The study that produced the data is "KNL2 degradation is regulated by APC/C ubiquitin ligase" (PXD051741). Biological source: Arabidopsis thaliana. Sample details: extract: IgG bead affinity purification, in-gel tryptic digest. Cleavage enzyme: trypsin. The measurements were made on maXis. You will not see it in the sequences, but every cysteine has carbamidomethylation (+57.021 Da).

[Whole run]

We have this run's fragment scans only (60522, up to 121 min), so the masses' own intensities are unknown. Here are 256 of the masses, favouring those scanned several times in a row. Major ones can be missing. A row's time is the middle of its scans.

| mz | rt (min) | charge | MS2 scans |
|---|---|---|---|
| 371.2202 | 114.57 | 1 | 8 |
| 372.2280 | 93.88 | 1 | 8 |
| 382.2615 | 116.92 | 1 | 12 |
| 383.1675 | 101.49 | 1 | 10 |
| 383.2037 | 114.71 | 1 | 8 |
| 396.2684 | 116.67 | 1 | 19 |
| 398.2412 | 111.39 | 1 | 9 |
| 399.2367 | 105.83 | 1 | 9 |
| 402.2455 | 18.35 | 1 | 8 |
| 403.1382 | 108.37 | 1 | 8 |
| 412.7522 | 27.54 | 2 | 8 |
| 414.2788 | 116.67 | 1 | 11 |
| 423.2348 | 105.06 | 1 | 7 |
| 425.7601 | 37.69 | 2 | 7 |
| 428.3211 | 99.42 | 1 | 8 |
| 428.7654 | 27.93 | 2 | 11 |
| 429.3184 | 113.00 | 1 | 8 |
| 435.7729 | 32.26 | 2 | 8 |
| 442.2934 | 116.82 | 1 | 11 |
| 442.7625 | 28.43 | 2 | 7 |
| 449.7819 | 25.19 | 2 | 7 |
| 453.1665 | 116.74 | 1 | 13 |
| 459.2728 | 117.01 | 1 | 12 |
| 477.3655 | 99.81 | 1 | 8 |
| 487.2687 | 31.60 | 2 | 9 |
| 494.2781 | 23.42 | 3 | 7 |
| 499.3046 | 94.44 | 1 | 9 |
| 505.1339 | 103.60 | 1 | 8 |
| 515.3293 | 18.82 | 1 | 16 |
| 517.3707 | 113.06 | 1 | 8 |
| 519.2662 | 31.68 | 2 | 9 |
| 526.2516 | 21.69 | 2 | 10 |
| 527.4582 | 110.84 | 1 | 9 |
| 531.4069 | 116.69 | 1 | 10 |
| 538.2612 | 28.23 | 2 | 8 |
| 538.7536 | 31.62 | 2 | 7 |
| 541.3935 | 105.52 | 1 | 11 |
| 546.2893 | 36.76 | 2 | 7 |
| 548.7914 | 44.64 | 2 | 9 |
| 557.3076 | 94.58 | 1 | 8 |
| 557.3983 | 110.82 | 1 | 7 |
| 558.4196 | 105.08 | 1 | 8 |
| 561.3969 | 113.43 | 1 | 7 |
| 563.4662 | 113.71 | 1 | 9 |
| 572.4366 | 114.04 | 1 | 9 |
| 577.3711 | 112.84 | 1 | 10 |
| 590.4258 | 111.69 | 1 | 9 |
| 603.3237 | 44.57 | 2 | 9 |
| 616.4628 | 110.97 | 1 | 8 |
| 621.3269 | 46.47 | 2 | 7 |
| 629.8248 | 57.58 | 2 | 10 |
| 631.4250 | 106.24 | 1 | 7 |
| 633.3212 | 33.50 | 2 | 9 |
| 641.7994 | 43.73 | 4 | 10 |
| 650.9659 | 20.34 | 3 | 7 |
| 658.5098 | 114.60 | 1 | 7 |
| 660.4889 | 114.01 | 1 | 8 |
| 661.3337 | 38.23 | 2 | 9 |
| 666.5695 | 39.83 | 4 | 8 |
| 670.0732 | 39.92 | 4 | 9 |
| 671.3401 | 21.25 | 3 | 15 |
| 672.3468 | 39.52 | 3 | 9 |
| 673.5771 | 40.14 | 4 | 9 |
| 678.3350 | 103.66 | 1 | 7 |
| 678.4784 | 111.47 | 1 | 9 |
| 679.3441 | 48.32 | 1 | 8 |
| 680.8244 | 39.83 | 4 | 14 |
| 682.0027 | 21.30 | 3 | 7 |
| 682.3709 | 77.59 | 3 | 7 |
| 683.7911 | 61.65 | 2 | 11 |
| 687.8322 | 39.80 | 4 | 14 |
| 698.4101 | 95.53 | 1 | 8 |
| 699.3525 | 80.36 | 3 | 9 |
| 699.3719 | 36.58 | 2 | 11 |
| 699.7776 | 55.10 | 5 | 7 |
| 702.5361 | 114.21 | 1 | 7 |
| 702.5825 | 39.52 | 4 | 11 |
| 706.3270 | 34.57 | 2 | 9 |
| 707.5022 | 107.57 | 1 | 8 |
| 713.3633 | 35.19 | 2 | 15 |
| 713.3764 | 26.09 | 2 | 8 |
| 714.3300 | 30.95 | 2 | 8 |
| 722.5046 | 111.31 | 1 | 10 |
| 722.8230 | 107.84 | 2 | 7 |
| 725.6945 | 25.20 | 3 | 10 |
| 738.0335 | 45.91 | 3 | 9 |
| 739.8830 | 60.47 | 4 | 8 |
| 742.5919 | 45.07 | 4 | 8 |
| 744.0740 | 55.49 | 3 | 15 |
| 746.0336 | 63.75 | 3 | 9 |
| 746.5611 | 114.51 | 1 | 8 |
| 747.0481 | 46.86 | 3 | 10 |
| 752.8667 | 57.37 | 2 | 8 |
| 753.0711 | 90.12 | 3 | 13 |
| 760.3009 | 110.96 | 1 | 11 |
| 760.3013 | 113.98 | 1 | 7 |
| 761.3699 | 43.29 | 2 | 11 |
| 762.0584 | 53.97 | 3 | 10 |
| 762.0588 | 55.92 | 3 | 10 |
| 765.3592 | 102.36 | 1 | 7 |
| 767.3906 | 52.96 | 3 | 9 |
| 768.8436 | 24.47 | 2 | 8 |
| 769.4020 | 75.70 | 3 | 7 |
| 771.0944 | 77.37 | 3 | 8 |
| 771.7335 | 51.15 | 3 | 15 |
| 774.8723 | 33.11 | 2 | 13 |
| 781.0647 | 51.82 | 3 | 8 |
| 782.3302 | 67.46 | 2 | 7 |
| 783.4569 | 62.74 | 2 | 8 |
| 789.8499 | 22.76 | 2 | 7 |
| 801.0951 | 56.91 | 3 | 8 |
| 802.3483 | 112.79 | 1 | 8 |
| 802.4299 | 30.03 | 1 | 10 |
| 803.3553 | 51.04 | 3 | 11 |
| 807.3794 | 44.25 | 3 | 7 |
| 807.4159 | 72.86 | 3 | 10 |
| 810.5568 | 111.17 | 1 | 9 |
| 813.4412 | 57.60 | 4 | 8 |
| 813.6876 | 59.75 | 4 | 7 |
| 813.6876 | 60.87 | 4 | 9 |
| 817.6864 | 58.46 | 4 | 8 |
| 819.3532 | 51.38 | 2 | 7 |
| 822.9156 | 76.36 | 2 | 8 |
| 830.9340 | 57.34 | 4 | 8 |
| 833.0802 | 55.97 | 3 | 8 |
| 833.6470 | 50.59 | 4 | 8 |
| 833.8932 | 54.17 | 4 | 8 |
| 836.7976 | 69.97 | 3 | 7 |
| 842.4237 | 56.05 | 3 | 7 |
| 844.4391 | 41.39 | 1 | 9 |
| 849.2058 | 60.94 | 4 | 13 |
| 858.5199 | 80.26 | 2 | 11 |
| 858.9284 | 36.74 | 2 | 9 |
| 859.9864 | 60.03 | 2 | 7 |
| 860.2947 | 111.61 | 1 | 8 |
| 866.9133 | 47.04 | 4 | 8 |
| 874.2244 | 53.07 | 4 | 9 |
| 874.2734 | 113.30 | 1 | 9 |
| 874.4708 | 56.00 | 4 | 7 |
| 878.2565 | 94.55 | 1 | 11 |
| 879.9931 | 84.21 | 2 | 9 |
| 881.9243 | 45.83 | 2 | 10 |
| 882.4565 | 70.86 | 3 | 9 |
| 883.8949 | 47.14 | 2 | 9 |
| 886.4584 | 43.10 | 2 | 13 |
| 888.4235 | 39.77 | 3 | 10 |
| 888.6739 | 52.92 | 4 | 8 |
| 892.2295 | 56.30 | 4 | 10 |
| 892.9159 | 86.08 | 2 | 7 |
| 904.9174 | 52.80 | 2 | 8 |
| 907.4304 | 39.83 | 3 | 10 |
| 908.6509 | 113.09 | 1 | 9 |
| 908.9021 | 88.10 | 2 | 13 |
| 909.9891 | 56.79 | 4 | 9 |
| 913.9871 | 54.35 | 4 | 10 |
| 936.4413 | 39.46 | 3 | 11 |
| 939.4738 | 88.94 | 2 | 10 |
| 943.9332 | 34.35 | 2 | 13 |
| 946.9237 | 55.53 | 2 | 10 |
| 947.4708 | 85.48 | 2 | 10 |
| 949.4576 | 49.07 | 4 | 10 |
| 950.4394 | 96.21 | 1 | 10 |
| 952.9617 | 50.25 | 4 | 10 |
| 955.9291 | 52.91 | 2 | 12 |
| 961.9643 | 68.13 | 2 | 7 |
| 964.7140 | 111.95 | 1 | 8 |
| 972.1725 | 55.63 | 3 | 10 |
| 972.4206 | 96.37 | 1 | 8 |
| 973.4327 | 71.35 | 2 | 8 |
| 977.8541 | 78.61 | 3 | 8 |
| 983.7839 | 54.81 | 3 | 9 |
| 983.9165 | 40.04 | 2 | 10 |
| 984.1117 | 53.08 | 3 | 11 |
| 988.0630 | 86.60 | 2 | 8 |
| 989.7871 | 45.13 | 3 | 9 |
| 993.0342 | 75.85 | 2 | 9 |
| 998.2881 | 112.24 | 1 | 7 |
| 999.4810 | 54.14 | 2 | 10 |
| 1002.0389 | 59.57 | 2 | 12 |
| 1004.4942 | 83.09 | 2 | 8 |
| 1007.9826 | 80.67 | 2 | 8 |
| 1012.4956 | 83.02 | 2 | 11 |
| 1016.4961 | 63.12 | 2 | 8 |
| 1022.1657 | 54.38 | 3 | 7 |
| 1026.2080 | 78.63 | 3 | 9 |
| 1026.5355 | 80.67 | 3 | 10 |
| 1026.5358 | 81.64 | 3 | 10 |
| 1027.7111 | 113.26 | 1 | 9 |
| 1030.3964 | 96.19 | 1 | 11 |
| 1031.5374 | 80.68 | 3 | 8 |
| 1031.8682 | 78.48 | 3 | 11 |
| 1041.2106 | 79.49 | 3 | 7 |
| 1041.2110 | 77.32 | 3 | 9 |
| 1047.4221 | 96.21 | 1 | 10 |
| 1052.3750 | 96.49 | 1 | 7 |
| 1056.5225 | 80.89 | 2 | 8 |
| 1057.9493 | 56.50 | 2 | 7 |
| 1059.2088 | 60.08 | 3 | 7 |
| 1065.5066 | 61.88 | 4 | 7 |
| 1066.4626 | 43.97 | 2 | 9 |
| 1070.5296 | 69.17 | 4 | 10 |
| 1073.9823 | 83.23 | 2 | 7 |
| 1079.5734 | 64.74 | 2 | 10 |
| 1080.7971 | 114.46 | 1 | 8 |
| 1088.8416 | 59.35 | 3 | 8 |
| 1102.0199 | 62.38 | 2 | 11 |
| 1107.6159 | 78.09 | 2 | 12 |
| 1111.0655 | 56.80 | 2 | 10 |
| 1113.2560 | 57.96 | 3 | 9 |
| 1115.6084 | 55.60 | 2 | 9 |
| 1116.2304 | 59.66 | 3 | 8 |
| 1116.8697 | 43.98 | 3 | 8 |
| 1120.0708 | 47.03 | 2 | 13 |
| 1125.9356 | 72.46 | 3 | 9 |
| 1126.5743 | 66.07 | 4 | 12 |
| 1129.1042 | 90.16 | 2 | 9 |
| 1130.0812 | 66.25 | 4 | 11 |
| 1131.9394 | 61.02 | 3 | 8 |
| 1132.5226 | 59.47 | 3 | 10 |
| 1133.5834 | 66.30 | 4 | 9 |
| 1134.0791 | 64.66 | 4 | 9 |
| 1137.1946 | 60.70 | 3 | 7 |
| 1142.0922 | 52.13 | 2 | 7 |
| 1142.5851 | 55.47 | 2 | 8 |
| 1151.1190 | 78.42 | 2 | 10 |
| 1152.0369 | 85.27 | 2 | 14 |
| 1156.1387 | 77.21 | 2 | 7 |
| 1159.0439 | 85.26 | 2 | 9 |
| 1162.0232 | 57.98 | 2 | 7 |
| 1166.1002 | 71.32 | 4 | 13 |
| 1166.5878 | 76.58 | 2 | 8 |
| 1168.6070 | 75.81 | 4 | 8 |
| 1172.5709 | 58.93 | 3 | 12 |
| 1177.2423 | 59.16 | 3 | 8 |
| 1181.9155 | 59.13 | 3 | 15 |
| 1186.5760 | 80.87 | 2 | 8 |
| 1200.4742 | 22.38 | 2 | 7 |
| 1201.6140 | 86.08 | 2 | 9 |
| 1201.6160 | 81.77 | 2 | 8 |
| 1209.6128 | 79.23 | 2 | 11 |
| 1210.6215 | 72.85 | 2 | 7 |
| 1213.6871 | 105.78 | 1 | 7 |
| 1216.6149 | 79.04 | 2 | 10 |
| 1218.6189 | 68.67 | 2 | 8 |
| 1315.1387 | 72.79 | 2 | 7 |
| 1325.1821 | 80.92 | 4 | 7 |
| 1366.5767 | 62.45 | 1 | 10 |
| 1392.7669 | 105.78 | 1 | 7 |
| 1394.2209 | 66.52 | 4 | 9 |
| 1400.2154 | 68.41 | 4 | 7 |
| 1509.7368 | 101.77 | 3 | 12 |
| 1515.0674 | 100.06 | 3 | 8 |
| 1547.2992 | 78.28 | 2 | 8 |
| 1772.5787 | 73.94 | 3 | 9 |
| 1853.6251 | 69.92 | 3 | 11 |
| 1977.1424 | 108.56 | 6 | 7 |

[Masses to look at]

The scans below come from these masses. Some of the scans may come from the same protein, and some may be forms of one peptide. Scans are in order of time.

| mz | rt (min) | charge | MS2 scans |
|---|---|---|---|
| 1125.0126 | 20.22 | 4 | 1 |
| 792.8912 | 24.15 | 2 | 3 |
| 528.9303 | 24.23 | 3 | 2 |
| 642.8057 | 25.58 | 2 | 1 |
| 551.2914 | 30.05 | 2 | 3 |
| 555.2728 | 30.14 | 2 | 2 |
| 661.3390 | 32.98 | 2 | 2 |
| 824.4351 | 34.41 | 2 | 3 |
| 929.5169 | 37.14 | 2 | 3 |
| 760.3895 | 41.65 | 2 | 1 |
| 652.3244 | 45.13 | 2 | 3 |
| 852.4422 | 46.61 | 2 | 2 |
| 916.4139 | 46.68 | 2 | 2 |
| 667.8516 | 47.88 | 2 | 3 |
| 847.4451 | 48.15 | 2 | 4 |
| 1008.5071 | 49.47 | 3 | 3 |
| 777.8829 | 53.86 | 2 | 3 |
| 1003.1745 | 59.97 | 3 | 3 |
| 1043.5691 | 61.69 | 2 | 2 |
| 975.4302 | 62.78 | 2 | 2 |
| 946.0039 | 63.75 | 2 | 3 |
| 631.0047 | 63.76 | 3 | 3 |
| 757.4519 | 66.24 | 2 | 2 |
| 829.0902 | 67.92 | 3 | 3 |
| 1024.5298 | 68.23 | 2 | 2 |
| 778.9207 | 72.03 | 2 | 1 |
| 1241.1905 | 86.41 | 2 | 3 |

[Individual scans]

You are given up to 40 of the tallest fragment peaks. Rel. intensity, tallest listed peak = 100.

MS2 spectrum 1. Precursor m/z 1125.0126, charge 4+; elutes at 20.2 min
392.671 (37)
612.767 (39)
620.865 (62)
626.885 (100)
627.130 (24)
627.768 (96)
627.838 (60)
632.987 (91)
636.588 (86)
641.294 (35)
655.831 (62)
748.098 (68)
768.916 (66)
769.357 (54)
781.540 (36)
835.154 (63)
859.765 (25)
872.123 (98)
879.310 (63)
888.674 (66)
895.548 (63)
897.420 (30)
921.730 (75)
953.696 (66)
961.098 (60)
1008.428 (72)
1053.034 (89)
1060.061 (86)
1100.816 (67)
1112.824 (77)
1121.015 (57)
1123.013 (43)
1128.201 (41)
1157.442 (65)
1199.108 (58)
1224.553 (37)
Ions assigned:
b5	641.29
b6	769.36
b7	897.42
y9	1008.43
y21 2+	1224.55
Matches:
* QQQQQQQQQQQQQQQQQQQQQQQQTVSQNTNSDQSSR: 60%

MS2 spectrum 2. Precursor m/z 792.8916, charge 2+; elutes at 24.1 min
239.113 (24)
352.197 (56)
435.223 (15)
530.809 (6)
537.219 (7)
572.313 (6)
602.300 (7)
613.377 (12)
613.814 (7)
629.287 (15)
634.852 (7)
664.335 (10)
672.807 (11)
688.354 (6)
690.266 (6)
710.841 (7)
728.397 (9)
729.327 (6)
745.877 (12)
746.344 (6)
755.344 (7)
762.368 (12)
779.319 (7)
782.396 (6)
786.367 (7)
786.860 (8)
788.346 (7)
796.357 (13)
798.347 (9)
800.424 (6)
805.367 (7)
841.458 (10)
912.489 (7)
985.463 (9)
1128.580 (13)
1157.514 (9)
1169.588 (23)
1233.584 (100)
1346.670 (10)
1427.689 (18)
Ions assigned:
b2	239.11
b3	352.20
y12-CH4SO	1169.59
y12	1233.58
y13	1346.67
Matches:
* THIPVGAASM[Oxidation]NDISR: 60%

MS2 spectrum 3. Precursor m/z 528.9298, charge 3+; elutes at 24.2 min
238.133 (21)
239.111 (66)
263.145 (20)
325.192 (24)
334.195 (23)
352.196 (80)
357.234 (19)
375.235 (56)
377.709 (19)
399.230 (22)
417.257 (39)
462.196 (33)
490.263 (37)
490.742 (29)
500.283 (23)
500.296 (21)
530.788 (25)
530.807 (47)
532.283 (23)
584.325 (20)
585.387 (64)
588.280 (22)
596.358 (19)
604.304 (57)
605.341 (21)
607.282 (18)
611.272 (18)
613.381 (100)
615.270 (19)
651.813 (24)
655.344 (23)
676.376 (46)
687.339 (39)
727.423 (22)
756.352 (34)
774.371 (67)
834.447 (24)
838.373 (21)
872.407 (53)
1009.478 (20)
Ions assigned:
b2	239.11
b3	352.20
y3	375.24
y4	490.26
y5	604.30
b6	605.34
b7	676.38
y6-CH4SO	687.34
y7-CH4SO	774.37
b9	834.45
y7	838.37
Matches:
* THIPVGAASM[Oxidation]NDISR: 99%

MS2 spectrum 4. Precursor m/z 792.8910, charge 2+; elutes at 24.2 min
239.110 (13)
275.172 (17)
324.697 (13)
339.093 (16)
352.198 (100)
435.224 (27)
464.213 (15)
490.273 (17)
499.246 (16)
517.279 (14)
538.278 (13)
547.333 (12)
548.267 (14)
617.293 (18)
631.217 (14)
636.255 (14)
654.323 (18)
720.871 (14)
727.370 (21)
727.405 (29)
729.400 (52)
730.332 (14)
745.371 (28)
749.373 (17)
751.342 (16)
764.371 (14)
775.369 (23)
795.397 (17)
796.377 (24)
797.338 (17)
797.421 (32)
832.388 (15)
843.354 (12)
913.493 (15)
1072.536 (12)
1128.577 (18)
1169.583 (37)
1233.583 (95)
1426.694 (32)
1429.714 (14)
Ions assigned:
b2	239.11
b3	352.20
b11 2+	548.27
y12 2+	617.29
b8-H2O	729.40
y6	751.34
y11-CH4SO	1072.54
y12-CH4SO	1169.58
y12	1233.58
Matches:
* THIPVGAASM[Oxidation]NDISR: 90%

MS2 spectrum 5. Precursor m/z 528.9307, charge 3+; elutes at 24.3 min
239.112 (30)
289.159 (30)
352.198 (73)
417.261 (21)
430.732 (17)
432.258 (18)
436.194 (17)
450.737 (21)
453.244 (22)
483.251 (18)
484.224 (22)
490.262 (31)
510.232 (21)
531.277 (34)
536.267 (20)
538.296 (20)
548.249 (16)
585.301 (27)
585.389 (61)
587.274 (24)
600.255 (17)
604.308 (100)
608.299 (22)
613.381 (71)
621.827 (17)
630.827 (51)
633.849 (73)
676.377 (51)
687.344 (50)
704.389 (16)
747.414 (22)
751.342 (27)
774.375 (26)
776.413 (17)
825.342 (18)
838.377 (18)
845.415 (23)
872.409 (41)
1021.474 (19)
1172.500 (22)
Same precursor as scan 3 and at about the same time. Shared peaks include scan 3's b2, b3, b7, y4, y5 and y7.
Ions assigned:
b2	239.11
b3	352.20
y4	490.26
y10-H2O 2+	510.23
y5-NH3	587.27
y5	604.31
y12-H2O 2+	608.30
b7	676.38
y6-CH4SO	687.34
b8	747.41
y6	751.34
y7-CH4SO	774.38
y7	838.38
y8-CH4SO	845.42
Matches:
* THIPVGAASM[Oxidation]NDISR: 99%

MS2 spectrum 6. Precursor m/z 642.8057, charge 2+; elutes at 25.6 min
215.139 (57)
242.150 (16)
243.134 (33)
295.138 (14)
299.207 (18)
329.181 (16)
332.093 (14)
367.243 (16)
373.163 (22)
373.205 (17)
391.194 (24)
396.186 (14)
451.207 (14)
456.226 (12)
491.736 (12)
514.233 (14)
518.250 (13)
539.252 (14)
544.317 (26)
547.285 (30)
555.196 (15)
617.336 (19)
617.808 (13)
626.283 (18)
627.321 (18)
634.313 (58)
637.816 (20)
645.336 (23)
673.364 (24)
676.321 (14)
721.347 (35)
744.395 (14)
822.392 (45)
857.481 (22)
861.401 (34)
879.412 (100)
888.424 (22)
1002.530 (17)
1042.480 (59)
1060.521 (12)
Ions assigned:
a2	215.14
b2	243.13
y3	391.19
y5	547.29
y6	634.31
y7	721.35
y8	822.39
y9-H2O	861.40
y9	879.41
y10	1042.48
Matches:
* ELYGTSSGVTDR: 99%

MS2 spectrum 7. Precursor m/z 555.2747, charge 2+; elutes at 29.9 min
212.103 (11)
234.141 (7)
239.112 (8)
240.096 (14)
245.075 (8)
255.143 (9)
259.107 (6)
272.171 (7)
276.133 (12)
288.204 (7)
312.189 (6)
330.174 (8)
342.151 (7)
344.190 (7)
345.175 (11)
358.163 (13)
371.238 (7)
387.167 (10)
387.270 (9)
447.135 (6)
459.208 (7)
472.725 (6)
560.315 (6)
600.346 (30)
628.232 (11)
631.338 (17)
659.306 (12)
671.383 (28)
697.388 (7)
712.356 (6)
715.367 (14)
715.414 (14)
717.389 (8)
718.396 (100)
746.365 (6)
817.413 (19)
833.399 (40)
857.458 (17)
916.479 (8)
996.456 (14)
Ions assigned:
y2	288.20
y3	387.27
y5	631.34
y6	746.37
y7	833.40
y8	996.46
Matches:
* IYSDEDVIR: 99%

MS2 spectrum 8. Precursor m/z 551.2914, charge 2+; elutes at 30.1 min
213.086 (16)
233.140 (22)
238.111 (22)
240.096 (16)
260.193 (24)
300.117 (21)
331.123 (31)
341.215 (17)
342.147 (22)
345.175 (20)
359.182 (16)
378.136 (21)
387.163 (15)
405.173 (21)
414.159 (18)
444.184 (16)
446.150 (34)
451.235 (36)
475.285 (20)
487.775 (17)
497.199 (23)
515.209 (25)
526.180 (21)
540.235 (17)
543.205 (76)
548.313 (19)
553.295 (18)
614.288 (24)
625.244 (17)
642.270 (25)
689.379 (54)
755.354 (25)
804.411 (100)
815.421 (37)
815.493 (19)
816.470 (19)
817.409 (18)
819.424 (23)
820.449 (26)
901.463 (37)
Ions assigned:
y2	260.19
int PDS	300.12
int SNE	331.12
int DSNE	446.15
y8 2+	451.24
int PDSNE	543.21
b6	614.29
int PDSNEV	642.27
y6	689.38
y7	804.41
y8	901.46
Matches:
* SLPDSNEVLK: 99%

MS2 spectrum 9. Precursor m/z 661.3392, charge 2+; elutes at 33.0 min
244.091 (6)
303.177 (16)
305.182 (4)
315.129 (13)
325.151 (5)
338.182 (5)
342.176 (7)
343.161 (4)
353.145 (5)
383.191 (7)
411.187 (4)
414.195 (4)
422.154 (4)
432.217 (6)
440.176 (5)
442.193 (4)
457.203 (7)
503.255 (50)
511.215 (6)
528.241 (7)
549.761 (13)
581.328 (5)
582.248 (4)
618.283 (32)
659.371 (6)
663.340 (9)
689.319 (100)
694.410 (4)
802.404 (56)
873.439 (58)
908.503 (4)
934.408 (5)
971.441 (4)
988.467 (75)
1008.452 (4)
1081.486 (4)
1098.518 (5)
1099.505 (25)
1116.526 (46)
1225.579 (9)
Ions assigned:
y3	305.18
y5	581.33
y6	694.41
y8	908.50
Matches:
* NGNQDVIYLSAK: 45%
* NGNQDVLYLSAK: 45%
I/L variants: identical fragment masses.

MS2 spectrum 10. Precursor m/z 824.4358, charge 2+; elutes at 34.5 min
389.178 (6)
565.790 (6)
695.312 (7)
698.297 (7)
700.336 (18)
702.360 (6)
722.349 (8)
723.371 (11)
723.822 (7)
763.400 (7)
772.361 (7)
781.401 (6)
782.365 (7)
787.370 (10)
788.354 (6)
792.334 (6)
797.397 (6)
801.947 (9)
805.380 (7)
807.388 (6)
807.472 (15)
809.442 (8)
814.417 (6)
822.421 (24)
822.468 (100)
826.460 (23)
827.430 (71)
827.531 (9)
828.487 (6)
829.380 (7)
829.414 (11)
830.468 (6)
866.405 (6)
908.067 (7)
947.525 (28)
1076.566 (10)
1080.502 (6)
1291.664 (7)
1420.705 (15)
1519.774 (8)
Ions assigned:
y10-NH3 2+	565.79
y8	947.53
y9	1076.57
y12	1291.66
y13	1420.71
y14	1519.77
Matches:
* KVESGAEPFINSTLR: 90%

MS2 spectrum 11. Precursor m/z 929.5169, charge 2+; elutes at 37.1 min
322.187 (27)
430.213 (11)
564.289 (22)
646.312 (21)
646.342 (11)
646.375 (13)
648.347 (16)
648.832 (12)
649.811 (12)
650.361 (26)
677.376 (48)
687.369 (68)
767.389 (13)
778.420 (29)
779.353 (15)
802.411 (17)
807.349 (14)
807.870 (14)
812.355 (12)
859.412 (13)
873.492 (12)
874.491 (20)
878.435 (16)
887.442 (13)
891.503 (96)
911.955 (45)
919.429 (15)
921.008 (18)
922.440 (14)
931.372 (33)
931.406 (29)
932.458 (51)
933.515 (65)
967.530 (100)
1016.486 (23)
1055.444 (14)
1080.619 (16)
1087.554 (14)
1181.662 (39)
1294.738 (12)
Ions assigned:
b3	322.19
b5	564.29
b6	677.38
b7	778.42
b8-H2O	873.49
b8	891.50
precursor-NH3 2+	921.01
y10	967.53
y11	1080.62
y12	1181.66
y13	1294.74
Matches:
* ALHNQITLPGGTGPVQVR: 90%

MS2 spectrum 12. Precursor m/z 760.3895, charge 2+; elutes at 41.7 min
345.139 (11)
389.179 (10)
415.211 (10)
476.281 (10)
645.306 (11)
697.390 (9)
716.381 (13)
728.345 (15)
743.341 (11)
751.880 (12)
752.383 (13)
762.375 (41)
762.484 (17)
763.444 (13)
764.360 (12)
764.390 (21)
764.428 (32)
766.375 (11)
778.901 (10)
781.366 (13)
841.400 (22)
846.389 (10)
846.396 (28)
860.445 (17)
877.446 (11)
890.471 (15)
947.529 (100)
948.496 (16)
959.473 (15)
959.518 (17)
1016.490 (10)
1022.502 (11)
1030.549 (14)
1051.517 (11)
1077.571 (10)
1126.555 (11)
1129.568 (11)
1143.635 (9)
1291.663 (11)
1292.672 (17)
Ions assigned:
int ESGA	345.14
y4	476.28
precursor-NH3 2+	751.88
precursor-NH3 2+ isotope	752.38
y8	947.53
y12	1291.66
y12 isotope	1292.67
Matches:
* VESGAEPFINSTLR: 60%

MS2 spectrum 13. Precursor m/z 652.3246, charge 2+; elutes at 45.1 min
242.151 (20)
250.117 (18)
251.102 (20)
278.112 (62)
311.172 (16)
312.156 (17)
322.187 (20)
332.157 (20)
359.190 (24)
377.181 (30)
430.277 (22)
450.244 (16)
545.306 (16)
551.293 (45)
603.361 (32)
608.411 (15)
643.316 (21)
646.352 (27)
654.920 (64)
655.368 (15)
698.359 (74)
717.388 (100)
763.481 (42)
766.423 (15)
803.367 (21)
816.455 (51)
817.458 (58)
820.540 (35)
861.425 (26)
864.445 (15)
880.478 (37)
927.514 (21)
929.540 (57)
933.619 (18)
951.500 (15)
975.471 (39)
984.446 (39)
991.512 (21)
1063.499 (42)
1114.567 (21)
Ions assigned:
b2	242.15
b3-H2O	311.17
b3-NH3	312.16
y2	322.19
int FTQ	377.18
y3	450.24
y4	551.29
precursor-H2O 2+	643.32
y5	698.36
y6	861.43
y7	975.47
Matches:
* QISNYFTQFR: 99%
Probable co-eluting peptide: SVYANYPAFIR, 2+, precursor 650.84. Ions: y5 603.36, y6 766.42, y8 951.50, y9 1114.57

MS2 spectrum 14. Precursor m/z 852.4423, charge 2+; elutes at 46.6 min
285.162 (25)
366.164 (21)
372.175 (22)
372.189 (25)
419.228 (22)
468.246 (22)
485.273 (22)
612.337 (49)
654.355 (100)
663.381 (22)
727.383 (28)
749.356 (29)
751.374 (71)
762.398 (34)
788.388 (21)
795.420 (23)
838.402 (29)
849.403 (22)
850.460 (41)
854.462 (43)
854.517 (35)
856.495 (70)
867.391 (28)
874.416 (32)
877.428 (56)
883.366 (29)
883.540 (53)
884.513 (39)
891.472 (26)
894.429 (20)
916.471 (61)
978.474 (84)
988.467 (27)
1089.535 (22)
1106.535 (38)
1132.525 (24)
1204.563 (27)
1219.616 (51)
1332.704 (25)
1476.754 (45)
Ions assigned:
b4	372.19
b5-NH3	468.25
b5	485.27
y7	762.40
y15 2+	795.42
y8	877.43
y9	978.47
y10	1106.54
y11	1219.62
y12	1332.70
y14	1476.75
Matches:
* NIGSLLQTDVSSQVDK: 99%

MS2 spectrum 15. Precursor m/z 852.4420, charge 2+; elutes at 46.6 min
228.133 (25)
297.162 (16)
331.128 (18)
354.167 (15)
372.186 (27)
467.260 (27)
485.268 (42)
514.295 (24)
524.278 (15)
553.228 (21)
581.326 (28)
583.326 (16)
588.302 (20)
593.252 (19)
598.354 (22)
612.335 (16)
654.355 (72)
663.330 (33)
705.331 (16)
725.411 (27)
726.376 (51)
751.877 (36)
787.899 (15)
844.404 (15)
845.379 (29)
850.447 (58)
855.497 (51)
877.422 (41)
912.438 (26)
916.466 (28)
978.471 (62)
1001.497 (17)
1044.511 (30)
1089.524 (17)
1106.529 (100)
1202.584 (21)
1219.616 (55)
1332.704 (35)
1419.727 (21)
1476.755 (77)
The same precursor as scan 14 and at about the same time. Shared peaks include scan 14's b4, b5, y8, y9, y10, y11, y12 and y14.
Ions assigned:
b2	228.13
b4	372.19
b5-H2O	467.26
b5	485.27
b6-NH3	581.33
b6	598.35
y6	663.33
y8	877.42
y9	978.47
y10	1106.53
y11-NH3	1202.58
y11	1219.62
y12	1332.70
y13	1419.73
y14	1476.76
Matches:
* NIGSLLQTDVSSQVDK: 99%

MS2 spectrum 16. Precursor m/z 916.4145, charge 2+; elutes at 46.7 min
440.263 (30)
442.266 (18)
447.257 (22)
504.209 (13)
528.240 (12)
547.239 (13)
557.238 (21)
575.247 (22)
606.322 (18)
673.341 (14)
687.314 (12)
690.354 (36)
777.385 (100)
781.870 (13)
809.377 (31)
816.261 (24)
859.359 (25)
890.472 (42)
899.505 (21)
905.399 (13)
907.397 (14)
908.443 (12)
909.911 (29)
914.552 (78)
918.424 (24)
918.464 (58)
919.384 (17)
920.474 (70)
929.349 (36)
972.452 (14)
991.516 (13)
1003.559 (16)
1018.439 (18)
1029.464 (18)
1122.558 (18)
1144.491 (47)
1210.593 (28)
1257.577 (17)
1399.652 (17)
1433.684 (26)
Ions assigned:
b5	504.21
b6-H2O	557.24
b6	575.25
y5	687.31
y7	859.36
y8-CH4SO	908.44
y8	972.45
y9	1029.46
y10	1144.49
y11	1257.58
y13	1399.65
Matches:
* ETAMAAIDGLN[Deamidated]GTYTM[Oxidation]R: 95%

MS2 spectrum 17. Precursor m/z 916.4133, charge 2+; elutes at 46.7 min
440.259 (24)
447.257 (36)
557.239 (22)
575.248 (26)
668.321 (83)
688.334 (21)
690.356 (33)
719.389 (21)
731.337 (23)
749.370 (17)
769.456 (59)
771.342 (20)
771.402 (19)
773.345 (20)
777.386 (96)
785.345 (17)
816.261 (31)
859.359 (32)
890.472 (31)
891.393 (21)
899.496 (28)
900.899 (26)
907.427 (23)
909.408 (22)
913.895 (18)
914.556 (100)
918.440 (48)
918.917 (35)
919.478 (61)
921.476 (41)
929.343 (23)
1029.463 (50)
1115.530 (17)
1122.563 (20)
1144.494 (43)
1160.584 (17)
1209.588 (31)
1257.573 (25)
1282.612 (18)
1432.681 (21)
Same precursor as scan 16 and at about the same time. Shared peaks include that scan's b6, y7, y9, y10 and y11.
Ions assigned:
b6-H2O	557.24
b6	575.25
b7	688.33
b8-H2O	785.35
y7	859.36
y9	1029.46
y10	1144.49
y11	1257.57
Matches:
* ETAMAAIDGLN[Deamidated]GTYTM[Oxidation]R: 75%

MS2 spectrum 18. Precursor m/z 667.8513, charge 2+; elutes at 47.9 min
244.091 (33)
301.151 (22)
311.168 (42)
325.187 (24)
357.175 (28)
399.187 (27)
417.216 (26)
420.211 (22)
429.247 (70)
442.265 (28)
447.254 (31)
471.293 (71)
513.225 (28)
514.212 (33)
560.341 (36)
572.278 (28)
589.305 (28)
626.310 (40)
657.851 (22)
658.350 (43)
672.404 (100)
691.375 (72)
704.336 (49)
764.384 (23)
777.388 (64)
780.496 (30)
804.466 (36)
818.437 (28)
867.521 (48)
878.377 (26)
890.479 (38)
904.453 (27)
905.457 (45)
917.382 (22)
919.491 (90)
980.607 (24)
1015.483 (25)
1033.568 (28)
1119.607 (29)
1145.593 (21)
Ions assigned:
int TQA	301.15
b4-NH3	399.19
y4-NH3	442.27
b5-H2O	513.23
b5-NH3	514.21
y5	560.34
b6-H2O	626.31
y6	691.38
y7	804.47
y8	919.49
y10	1119.61
Matches:
* QSSLDLMTQALK: 90%

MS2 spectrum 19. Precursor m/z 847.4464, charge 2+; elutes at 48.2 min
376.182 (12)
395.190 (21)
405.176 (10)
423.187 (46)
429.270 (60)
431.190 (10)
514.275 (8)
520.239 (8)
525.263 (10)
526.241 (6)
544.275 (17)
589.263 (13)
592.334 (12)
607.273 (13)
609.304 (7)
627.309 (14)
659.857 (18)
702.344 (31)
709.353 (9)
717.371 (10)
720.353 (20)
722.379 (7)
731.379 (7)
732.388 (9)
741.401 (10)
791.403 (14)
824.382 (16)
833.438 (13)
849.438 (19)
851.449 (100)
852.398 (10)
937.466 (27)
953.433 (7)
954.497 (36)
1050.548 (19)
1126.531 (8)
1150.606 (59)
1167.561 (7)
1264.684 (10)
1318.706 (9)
Ions assigned:
b3	376.18
int FDPA	431.19
y6	514.28
b5	544.28
y14 2+	659.86
y15 2+	717.37
b7-H2O	722.38
y10-NH3	937.47
y10	954.50
y14	1318.71
Matches:
* IFDPAPVPLTEGGPAGR: 90%

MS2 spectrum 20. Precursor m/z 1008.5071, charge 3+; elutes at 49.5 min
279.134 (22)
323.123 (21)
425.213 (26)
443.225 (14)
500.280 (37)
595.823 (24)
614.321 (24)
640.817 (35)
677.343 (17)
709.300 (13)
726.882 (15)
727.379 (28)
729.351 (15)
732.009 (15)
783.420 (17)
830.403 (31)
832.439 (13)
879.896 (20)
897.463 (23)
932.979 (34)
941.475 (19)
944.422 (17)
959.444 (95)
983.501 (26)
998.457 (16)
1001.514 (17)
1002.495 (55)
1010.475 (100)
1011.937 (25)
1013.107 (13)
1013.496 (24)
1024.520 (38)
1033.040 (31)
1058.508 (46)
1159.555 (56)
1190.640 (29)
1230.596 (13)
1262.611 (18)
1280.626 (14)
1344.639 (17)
Ions assigned:
b8-NH3 2+	425.21
y4	500.28
y5	614.32
b12 2+	677.34
b13 2+	726.88
y6	729.35
b14 2+	783.42
y7	830.40
b16 2+	897.46
b17 2+	932.98
y8	959.44
b18 2+	983.50
precursor-H2O 3+	1002.50
b19-NH3 2+	1024.52
b19 2+	1033.04
y9	1058.51
y10	1159.56
y11	1230.60
b23 2+	1262.61
y12	1344.64
Matches:
* KPTEGPQQM[Oxidation]IQVVLNNATVETDNPDLR: 90%

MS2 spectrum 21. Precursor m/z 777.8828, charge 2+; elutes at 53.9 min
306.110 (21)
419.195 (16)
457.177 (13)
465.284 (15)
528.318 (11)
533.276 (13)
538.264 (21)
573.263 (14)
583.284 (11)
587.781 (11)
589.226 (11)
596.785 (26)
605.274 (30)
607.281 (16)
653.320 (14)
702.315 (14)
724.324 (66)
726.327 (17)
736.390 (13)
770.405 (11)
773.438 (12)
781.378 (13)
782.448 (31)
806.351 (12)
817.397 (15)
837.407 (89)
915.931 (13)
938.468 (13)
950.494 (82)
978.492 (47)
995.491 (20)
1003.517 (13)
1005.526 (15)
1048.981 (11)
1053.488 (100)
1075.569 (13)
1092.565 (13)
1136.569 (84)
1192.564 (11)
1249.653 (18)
Ions assigned:
b3	306.11
b4	419.20
y4	538.26
b5	605.27
y6	724.32
y7	837.41
y8	950.49
y9	1136.57
y10	1249.65
Matches:
* ASM[Oxidation]IWIIGEYAER: 99%

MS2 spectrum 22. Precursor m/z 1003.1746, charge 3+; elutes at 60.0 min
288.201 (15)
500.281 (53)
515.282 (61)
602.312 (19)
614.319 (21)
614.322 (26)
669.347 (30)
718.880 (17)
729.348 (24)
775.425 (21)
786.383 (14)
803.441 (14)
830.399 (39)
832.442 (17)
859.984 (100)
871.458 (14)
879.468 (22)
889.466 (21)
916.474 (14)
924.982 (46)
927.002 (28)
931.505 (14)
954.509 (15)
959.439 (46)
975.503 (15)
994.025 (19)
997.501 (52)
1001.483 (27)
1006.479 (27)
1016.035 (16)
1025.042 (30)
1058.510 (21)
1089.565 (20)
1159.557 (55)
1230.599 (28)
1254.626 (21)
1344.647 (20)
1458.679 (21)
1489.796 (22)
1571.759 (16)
Against scan 20, the neutral mass is about 16.00 Da lighter. Shared peaks include scan 20's y5, y6, y7, y8, y9, y10, y11 and y12. Moved by the same mass, divided by the ion's charge: scan 20's b12 2+ to 669.35, b13 2+ to 718.88, b14 2+ to 775.43, b16 2+ to 889.47, b17 2+ to 924.98.
Ions assigned:
y2	288.20
y4	500.28
y5	614.32
b12 2+	669.35
b13 2+	718.88
y6	729.35
b14 2+	775.43
y14 2+	786.38
y7	830.40
b15 2+	832.44
b16 2+	889.47
b17-NH3 2+	916.47
b17 2+	924.98
y8	959.44
b18 2+	975.50
precursor-NH3 3+	997.50
b19-H2O 2+	1016.04
b19 2+	1025.04
y9	1058.51
b20 2+	1089.57
y10	1159.56
y11	1230.60
b23 2+	1254.63
y12	1344.65
y13	1458.68
y14	1571.76
Matches:
* KPTEGPQQMIQVVLNNATVETDNPDLR: 98%

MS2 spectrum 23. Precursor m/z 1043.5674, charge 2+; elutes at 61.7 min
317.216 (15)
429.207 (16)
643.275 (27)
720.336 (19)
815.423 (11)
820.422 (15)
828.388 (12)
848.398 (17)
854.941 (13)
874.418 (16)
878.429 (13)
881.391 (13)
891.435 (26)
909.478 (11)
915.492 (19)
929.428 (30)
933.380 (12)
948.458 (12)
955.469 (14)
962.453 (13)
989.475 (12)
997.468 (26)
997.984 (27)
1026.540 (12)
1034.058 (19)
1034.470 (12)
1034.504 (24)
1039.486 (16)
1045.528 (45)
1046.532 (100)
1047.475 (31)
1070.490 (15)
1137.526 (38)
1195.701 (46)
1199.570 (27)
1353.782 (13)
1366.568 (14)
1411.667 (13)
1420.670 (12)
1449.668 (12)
Ions assigned:
y3	317.22
y17-H2O 2+	854.94
b8-NH3	874.42
b8	891.44
b9	948.46
b10	1045.53
y12	1195.70
y14	1353.78
Matches:
* VLFQNMSAGPPSSLLQVAVK: 65%

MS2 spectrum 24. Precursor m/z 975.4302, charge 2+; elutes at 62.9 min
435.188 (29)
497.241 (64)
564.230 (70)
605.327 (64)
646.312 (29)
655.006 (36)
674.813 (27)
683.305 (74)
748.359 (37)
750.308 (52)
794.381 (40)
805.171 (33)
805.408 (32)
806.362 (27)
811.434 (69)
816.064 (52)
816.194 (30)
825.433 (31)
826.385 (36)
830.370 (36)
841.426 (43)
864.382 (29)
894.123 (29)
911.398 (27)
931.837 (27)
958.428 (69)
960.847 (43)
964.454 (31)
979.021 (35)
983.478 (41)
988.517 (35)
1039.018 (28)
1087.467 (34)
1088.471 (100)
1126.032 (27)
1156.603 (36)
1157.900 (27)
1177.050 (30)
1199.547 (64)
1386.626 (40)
Ions assigned:
b5	564.23
y5	683.31
b6	750.31
y6	830.37
y7	958.43
y8	1087.47
y10	1386.63
Matches:
* AEEYAWLEQFSEEYR: 90%

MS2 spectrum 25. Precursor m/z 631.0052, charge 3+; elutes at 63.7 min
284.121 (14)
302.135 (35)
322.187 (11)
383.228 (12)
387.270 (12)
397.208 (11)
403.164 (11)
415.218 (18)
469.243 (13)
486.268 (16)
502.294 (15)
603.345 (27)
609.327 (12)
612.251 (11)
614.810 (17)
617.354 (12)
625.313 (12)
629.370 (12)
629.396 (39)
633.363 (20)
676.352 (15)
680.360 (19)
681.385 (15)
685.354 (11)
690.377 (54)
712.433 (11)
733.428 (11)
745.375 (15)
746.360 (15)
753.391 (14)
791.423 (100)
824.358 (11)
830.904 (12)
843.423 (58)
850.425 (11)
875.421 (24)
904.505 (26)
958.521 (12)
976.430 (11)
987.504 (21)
Ions assigned:
y3	387.27
b4-NH3	469.24
b4	486.27
y4	502.29
y5	603.35
y6	690.38
b6	745.38
y7	791.42
y8	904.51
b8	987.50
Matches:
* MILQQMELITSTDVIR: 99%

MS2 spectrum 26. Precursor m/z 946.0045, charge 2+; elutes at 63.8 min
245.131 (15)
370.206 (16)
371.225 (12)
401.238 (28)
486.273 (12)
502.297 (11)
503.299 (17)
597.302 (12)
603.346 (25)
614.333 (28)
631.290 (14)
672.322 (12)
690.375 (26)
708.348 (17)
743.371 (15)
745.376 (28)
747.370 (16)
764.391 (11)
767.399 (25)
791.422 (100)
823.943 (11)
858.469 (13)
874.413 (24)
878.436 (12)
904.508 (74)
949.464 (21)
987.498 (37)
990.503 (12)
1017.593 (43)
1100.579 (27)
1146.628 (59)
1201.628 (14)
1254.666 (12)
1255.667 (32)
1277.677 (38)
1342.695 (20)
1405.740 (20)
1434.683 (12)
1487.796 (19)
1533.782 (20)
The same neutral mass as scan 25, at another charge and at about the same time. The peaks in common include scan 25's b4, b6, b8, y4, y5, y6, y7 and y8.
Ions assigned:
b2	245.13
int LQQ	370.21
b4	486.27
y4	502.30
b5-NH3	597.30
y5	603.35
b5	614.33
y6	690.38
b6	745.38
y13 2+	767.40
y7	791.42
y14 2+	823.94
b7	874.41
y8	904.51
b8	987.50
y9	1017.59
b9	1100.58
y10	1146.63
b10	1201.63
y11	1277.68
y12	1405.74
y13	1533.78
Matches:
* MILQQMELITSTDVIR: 99%

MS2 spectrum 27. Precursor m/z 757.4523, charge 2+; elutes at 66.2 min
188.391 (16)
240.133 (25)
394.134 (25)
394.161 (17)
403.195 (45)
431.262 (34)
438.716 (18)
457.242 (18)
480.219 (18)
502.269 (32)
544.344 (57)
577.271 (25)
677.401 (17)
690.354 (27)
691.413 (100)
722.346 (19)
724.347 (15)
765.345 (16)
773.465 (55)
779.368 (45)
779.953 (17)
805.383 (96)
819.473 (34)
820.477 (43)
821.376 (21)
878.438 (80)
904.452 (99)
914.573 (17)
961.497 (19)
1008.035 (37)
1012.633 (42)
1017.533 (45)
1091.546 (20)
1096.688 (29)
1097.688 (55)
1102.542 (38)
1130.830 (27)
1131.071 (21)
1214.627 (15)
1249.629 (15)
Ions assigned: nothing assigned
Matches: no peptide assigned

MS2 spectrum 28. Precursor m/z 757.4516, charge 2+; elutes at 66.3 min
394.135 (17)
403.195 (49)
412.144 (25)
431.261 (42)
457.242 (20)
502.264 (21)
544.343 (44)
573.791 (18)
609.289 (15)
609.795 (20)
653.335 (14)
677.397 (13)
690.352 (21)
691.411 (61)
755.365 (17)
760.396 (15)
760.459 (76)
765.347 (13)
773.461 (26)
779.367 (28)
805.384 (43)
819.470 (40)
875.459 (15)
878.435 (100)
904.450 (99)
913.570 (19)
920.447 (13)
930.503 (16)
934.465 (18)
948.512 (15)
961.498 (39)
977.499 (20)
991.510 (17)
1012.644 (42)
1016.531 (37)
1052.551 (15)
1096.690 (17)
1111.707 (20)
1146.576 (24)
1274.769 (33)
Ions assigned:
b3	403.20
b4	502.26
y8	913.57
y9	1012.64
y10	1111.71
y11	1274.77
Matches:
* [Delta:H(2)C(2)]-VNYVVQEAIIVIK: 40%

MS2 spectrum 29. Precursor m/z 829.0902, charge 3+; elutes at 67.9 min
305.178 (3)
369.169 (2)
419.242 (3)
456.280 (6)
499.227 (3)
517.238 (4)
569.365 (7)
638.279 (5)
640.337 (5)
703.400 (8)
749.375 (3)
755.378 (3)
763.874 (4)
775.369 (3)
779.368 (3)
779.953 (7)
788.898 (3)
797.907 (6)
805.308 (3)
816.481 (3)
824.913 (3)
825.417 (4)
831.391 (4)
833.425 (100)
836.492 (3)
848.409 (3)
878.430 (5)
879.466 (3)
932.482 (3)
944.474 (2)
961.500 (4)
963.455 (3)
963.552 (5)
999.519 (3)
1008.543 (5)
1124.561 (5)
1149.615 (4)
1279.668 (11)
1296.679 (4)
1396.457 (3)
Ions assigned:
y11 2+	640.34
y11	1279.67
Matches:
* LSNYAASSVEALPNFLQVEAFSK: 60%

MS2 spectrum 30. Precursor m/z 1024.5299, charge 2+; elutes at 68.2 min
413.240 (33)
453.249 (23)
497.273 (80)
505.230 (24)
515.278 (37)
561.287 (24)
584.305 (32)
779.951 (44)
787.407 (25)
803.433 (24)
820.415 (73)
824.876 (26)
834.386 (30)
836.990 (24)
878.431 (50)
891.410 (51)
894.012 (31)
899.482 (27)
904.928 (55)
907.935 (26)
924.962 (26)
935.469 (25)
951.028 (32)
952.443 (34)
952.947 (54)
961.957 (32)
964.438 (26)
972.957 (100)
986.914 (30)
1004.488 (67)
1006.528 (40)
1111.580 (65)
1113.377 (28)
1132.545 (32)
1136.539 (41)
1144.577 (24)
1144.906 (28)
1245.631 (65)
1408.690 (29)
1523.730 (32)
Ions assigned:
b4	413.24
y5-NH3	515.28
b7	803.43
y8	891.41
b8-NH3	899.48
y9	1004.49
y11	1132.55
y12	1245.63
y13	1408.69
Matches:
* ALEVLNYLGALDDEGNLTK: 90%

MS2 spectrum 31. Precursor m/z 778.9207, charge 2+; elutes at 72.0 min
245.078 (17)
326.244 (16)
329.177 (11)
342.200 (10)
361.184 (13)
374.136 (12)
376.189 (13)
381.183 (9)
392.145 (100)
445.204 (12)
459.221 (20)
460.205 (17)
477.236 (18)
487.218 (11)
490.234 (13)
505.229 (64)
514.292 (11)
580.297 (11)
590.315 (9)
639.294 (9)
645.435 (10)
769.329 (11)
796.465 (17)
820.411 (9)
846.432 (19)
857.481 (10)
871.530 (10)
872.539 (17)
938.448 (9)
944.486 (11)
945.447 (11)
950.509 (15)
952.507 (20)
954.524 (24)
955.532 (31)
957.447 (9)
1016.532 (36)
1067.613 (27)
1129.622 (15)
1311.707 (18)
Ions assigned:
b3	361.18
b4	490.23
y10-NH3 2+	590.32
y6	796.47
y8	954.52
y9	1067.61
Matches:
* VFNELGTLEIFFK: 90%

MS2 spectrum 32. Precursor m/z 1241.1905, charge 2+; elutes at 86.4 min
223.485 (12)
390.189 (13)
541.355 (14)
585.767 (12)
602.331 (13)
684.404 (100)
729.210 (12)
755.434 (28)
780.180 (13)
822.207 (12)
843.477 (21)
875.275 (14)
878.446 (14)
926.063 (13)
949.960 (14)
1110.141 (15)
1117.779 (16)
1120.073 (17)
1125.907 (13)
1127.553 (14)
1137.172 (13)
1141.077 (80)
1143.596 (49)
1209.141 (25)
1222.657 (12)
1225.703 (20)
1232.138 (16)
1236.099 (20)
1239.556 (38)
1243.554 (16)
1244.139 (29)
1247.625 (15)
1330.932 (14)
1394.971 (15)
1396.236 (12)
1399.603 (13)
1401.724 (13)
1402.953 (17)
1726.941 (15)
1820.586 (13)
Ions assigned:
y6	684.40
y7	755.43
y11	1143.60
b11	1225.70
b16	1726.94
Matches:
* ILQLLSETVEVLSDVSAPDLALR: 60%

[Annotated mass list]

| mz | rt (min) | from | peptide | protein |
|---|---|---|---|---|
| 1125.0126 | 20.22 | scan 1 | QQQQQQQQQQQQQQQQQQQQQQQQTVSQNTNSDQSSR (uncertain) | SEU, if the peptide is right |
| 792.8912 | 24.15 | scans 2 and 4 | THIPVGAASM[Oxidation]NDISR | FCA |
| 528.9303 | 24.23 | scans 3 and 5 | THIPVGAASM[Oxidation]NDISR | FCA |
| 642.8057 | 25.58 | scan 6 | ELYGTSSGVTDR | ETL1 |
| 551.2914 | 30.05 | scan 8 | SLPDSNEVLK | BETAB-AD |
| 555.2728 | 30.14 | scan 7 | IYSDEDVIR | ETL1 |
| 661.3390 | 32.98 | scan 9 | NGNQDVIYLSAK (I or L uncertain) | BETAB-AD (or a close relative) |
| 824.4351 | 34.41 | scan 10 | KVESGAEPFINSTLR | VPS35C |
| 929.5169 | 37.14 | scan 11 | ALHNQITLPGGTGPVQVR | FCA |
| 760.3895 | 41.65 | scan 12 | VESGAEPFINSTLR (uncertain) | VPS35C, if the peptide is right |
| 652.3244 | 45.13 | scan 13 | QISNYFTQFR | ETL1 |
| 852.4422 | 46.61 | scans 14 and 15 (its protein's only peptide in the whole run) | NIGSLLQTDVSSQVDK | FAR1 (rests on one peptide) |
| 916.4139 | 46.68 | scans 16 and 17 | ETAMAAIDGLN[Deamidated]GTYTM[Oxidation]R | FCA |
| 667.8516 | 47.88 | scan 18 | QSSLDLMTQALK | Transcription factor 25 (A0A178VSX5) |
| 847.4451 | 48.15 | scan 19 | IFDPAPVPLTEGGPAGR | At2g47250 |
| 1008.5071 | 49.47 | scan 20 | KPTEGPQQM[Oxidation]IQVVLNNATVETDNPDLR | BETAB-AD (or a close relative) |
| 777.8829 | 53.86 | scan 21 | ASM[Oxidation]IWIIGEYAER | BETAB-AD (or a close relative) |
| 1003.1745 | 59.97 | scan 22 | KPTEGPQQMIQVVLNNATVETDNPDLR | BETAB-AD (or a close relative) |
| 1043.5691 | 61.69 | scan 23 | VLFQNMSAGPPSSLLQVAVK (uncertain) | BETAB-AD, if the peptide is right |
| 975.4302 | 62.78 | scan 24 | AEEYAWLEQFSEEYR | Transcription factor 25 (A0A178VSX5) |
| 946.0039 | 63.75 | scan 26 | MILQQMELITSTDVIR | BETAB-AD (or a close relative) |
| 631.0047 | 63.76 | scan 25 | MILQQMELITSTDVIR | BETAB-AD (or a close relative) |
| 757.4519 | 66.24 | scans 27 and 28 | [Delta:H(2)C(2)]-VNYVVQEAIIVIK (only a guess) | BETAB-AD (or a close relative), if the peptide is right |
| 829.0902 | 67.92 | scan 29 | LSNYAASSVEALPNFLQVEAFSK (uncertain) | VPS35C, if the peptide is right |
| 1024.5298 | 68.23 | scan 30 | ALEVLNYLGALDDEGNLTK | At2g47250 |
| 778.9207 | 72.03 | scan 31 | VFNELGTLEIFFK | VPS35C |
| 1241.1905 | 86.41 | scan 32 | ILQLLSETVEVLSDVSAPDLALR (uncertain) | VPS35C, if the peptide is right |

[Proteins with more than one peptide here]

- Scans 3, 4, 5, 11 and 16: 3 peptides of Flowering time control protein FCA (FCA, O04425). These scans cover residues 180-197, 262-278 and 716-730 of its 747 residues. Scans 2 and 17 may belong here too.
- Scans 6, 7 and 13: 3 peptides of Protein CHROMATIN REMODELING 19 (ETL1, Q9ZUL5). These scans cover residues 170-181, 502-511 and 523-531 of its 763 residues.
- Scans 8, 9, 20, 21, 22, 25 and 26: 5 peptides of Beta-adaptin-like protein B (BETAB-AD, Q9SUS3). These scans cover residues 263-278, 446-458, 495-521, 799-808 and 838-849 of its 894 residues. 4 of the peptides could also come from a close relative. Scans 23 and 28 may belong here too.
- Scans 10 and 31: 2 peptides of Vacuolar protein sorting-associated protein 35C (VPS35C, A8R7K9). These scans cover residues 64-76 and 750-764 of its 790 residues. Scans 12, 29 and 32 may belong here too.
- Scans 18 and 24: 2 peptides of Transcription factor 25 (At2g46900, A0A178VSX5). These scans cover residues 370-384 and 425-436 of its 627 residues.
- Scans 19 and 30: 2 peptides of Probable pre-mRNA-splicing factor ATP-dependent RNA helicase DEAH3 (At2g47250, O22899). These scans cover residues 330-346 and 470-488 of its 729 residues.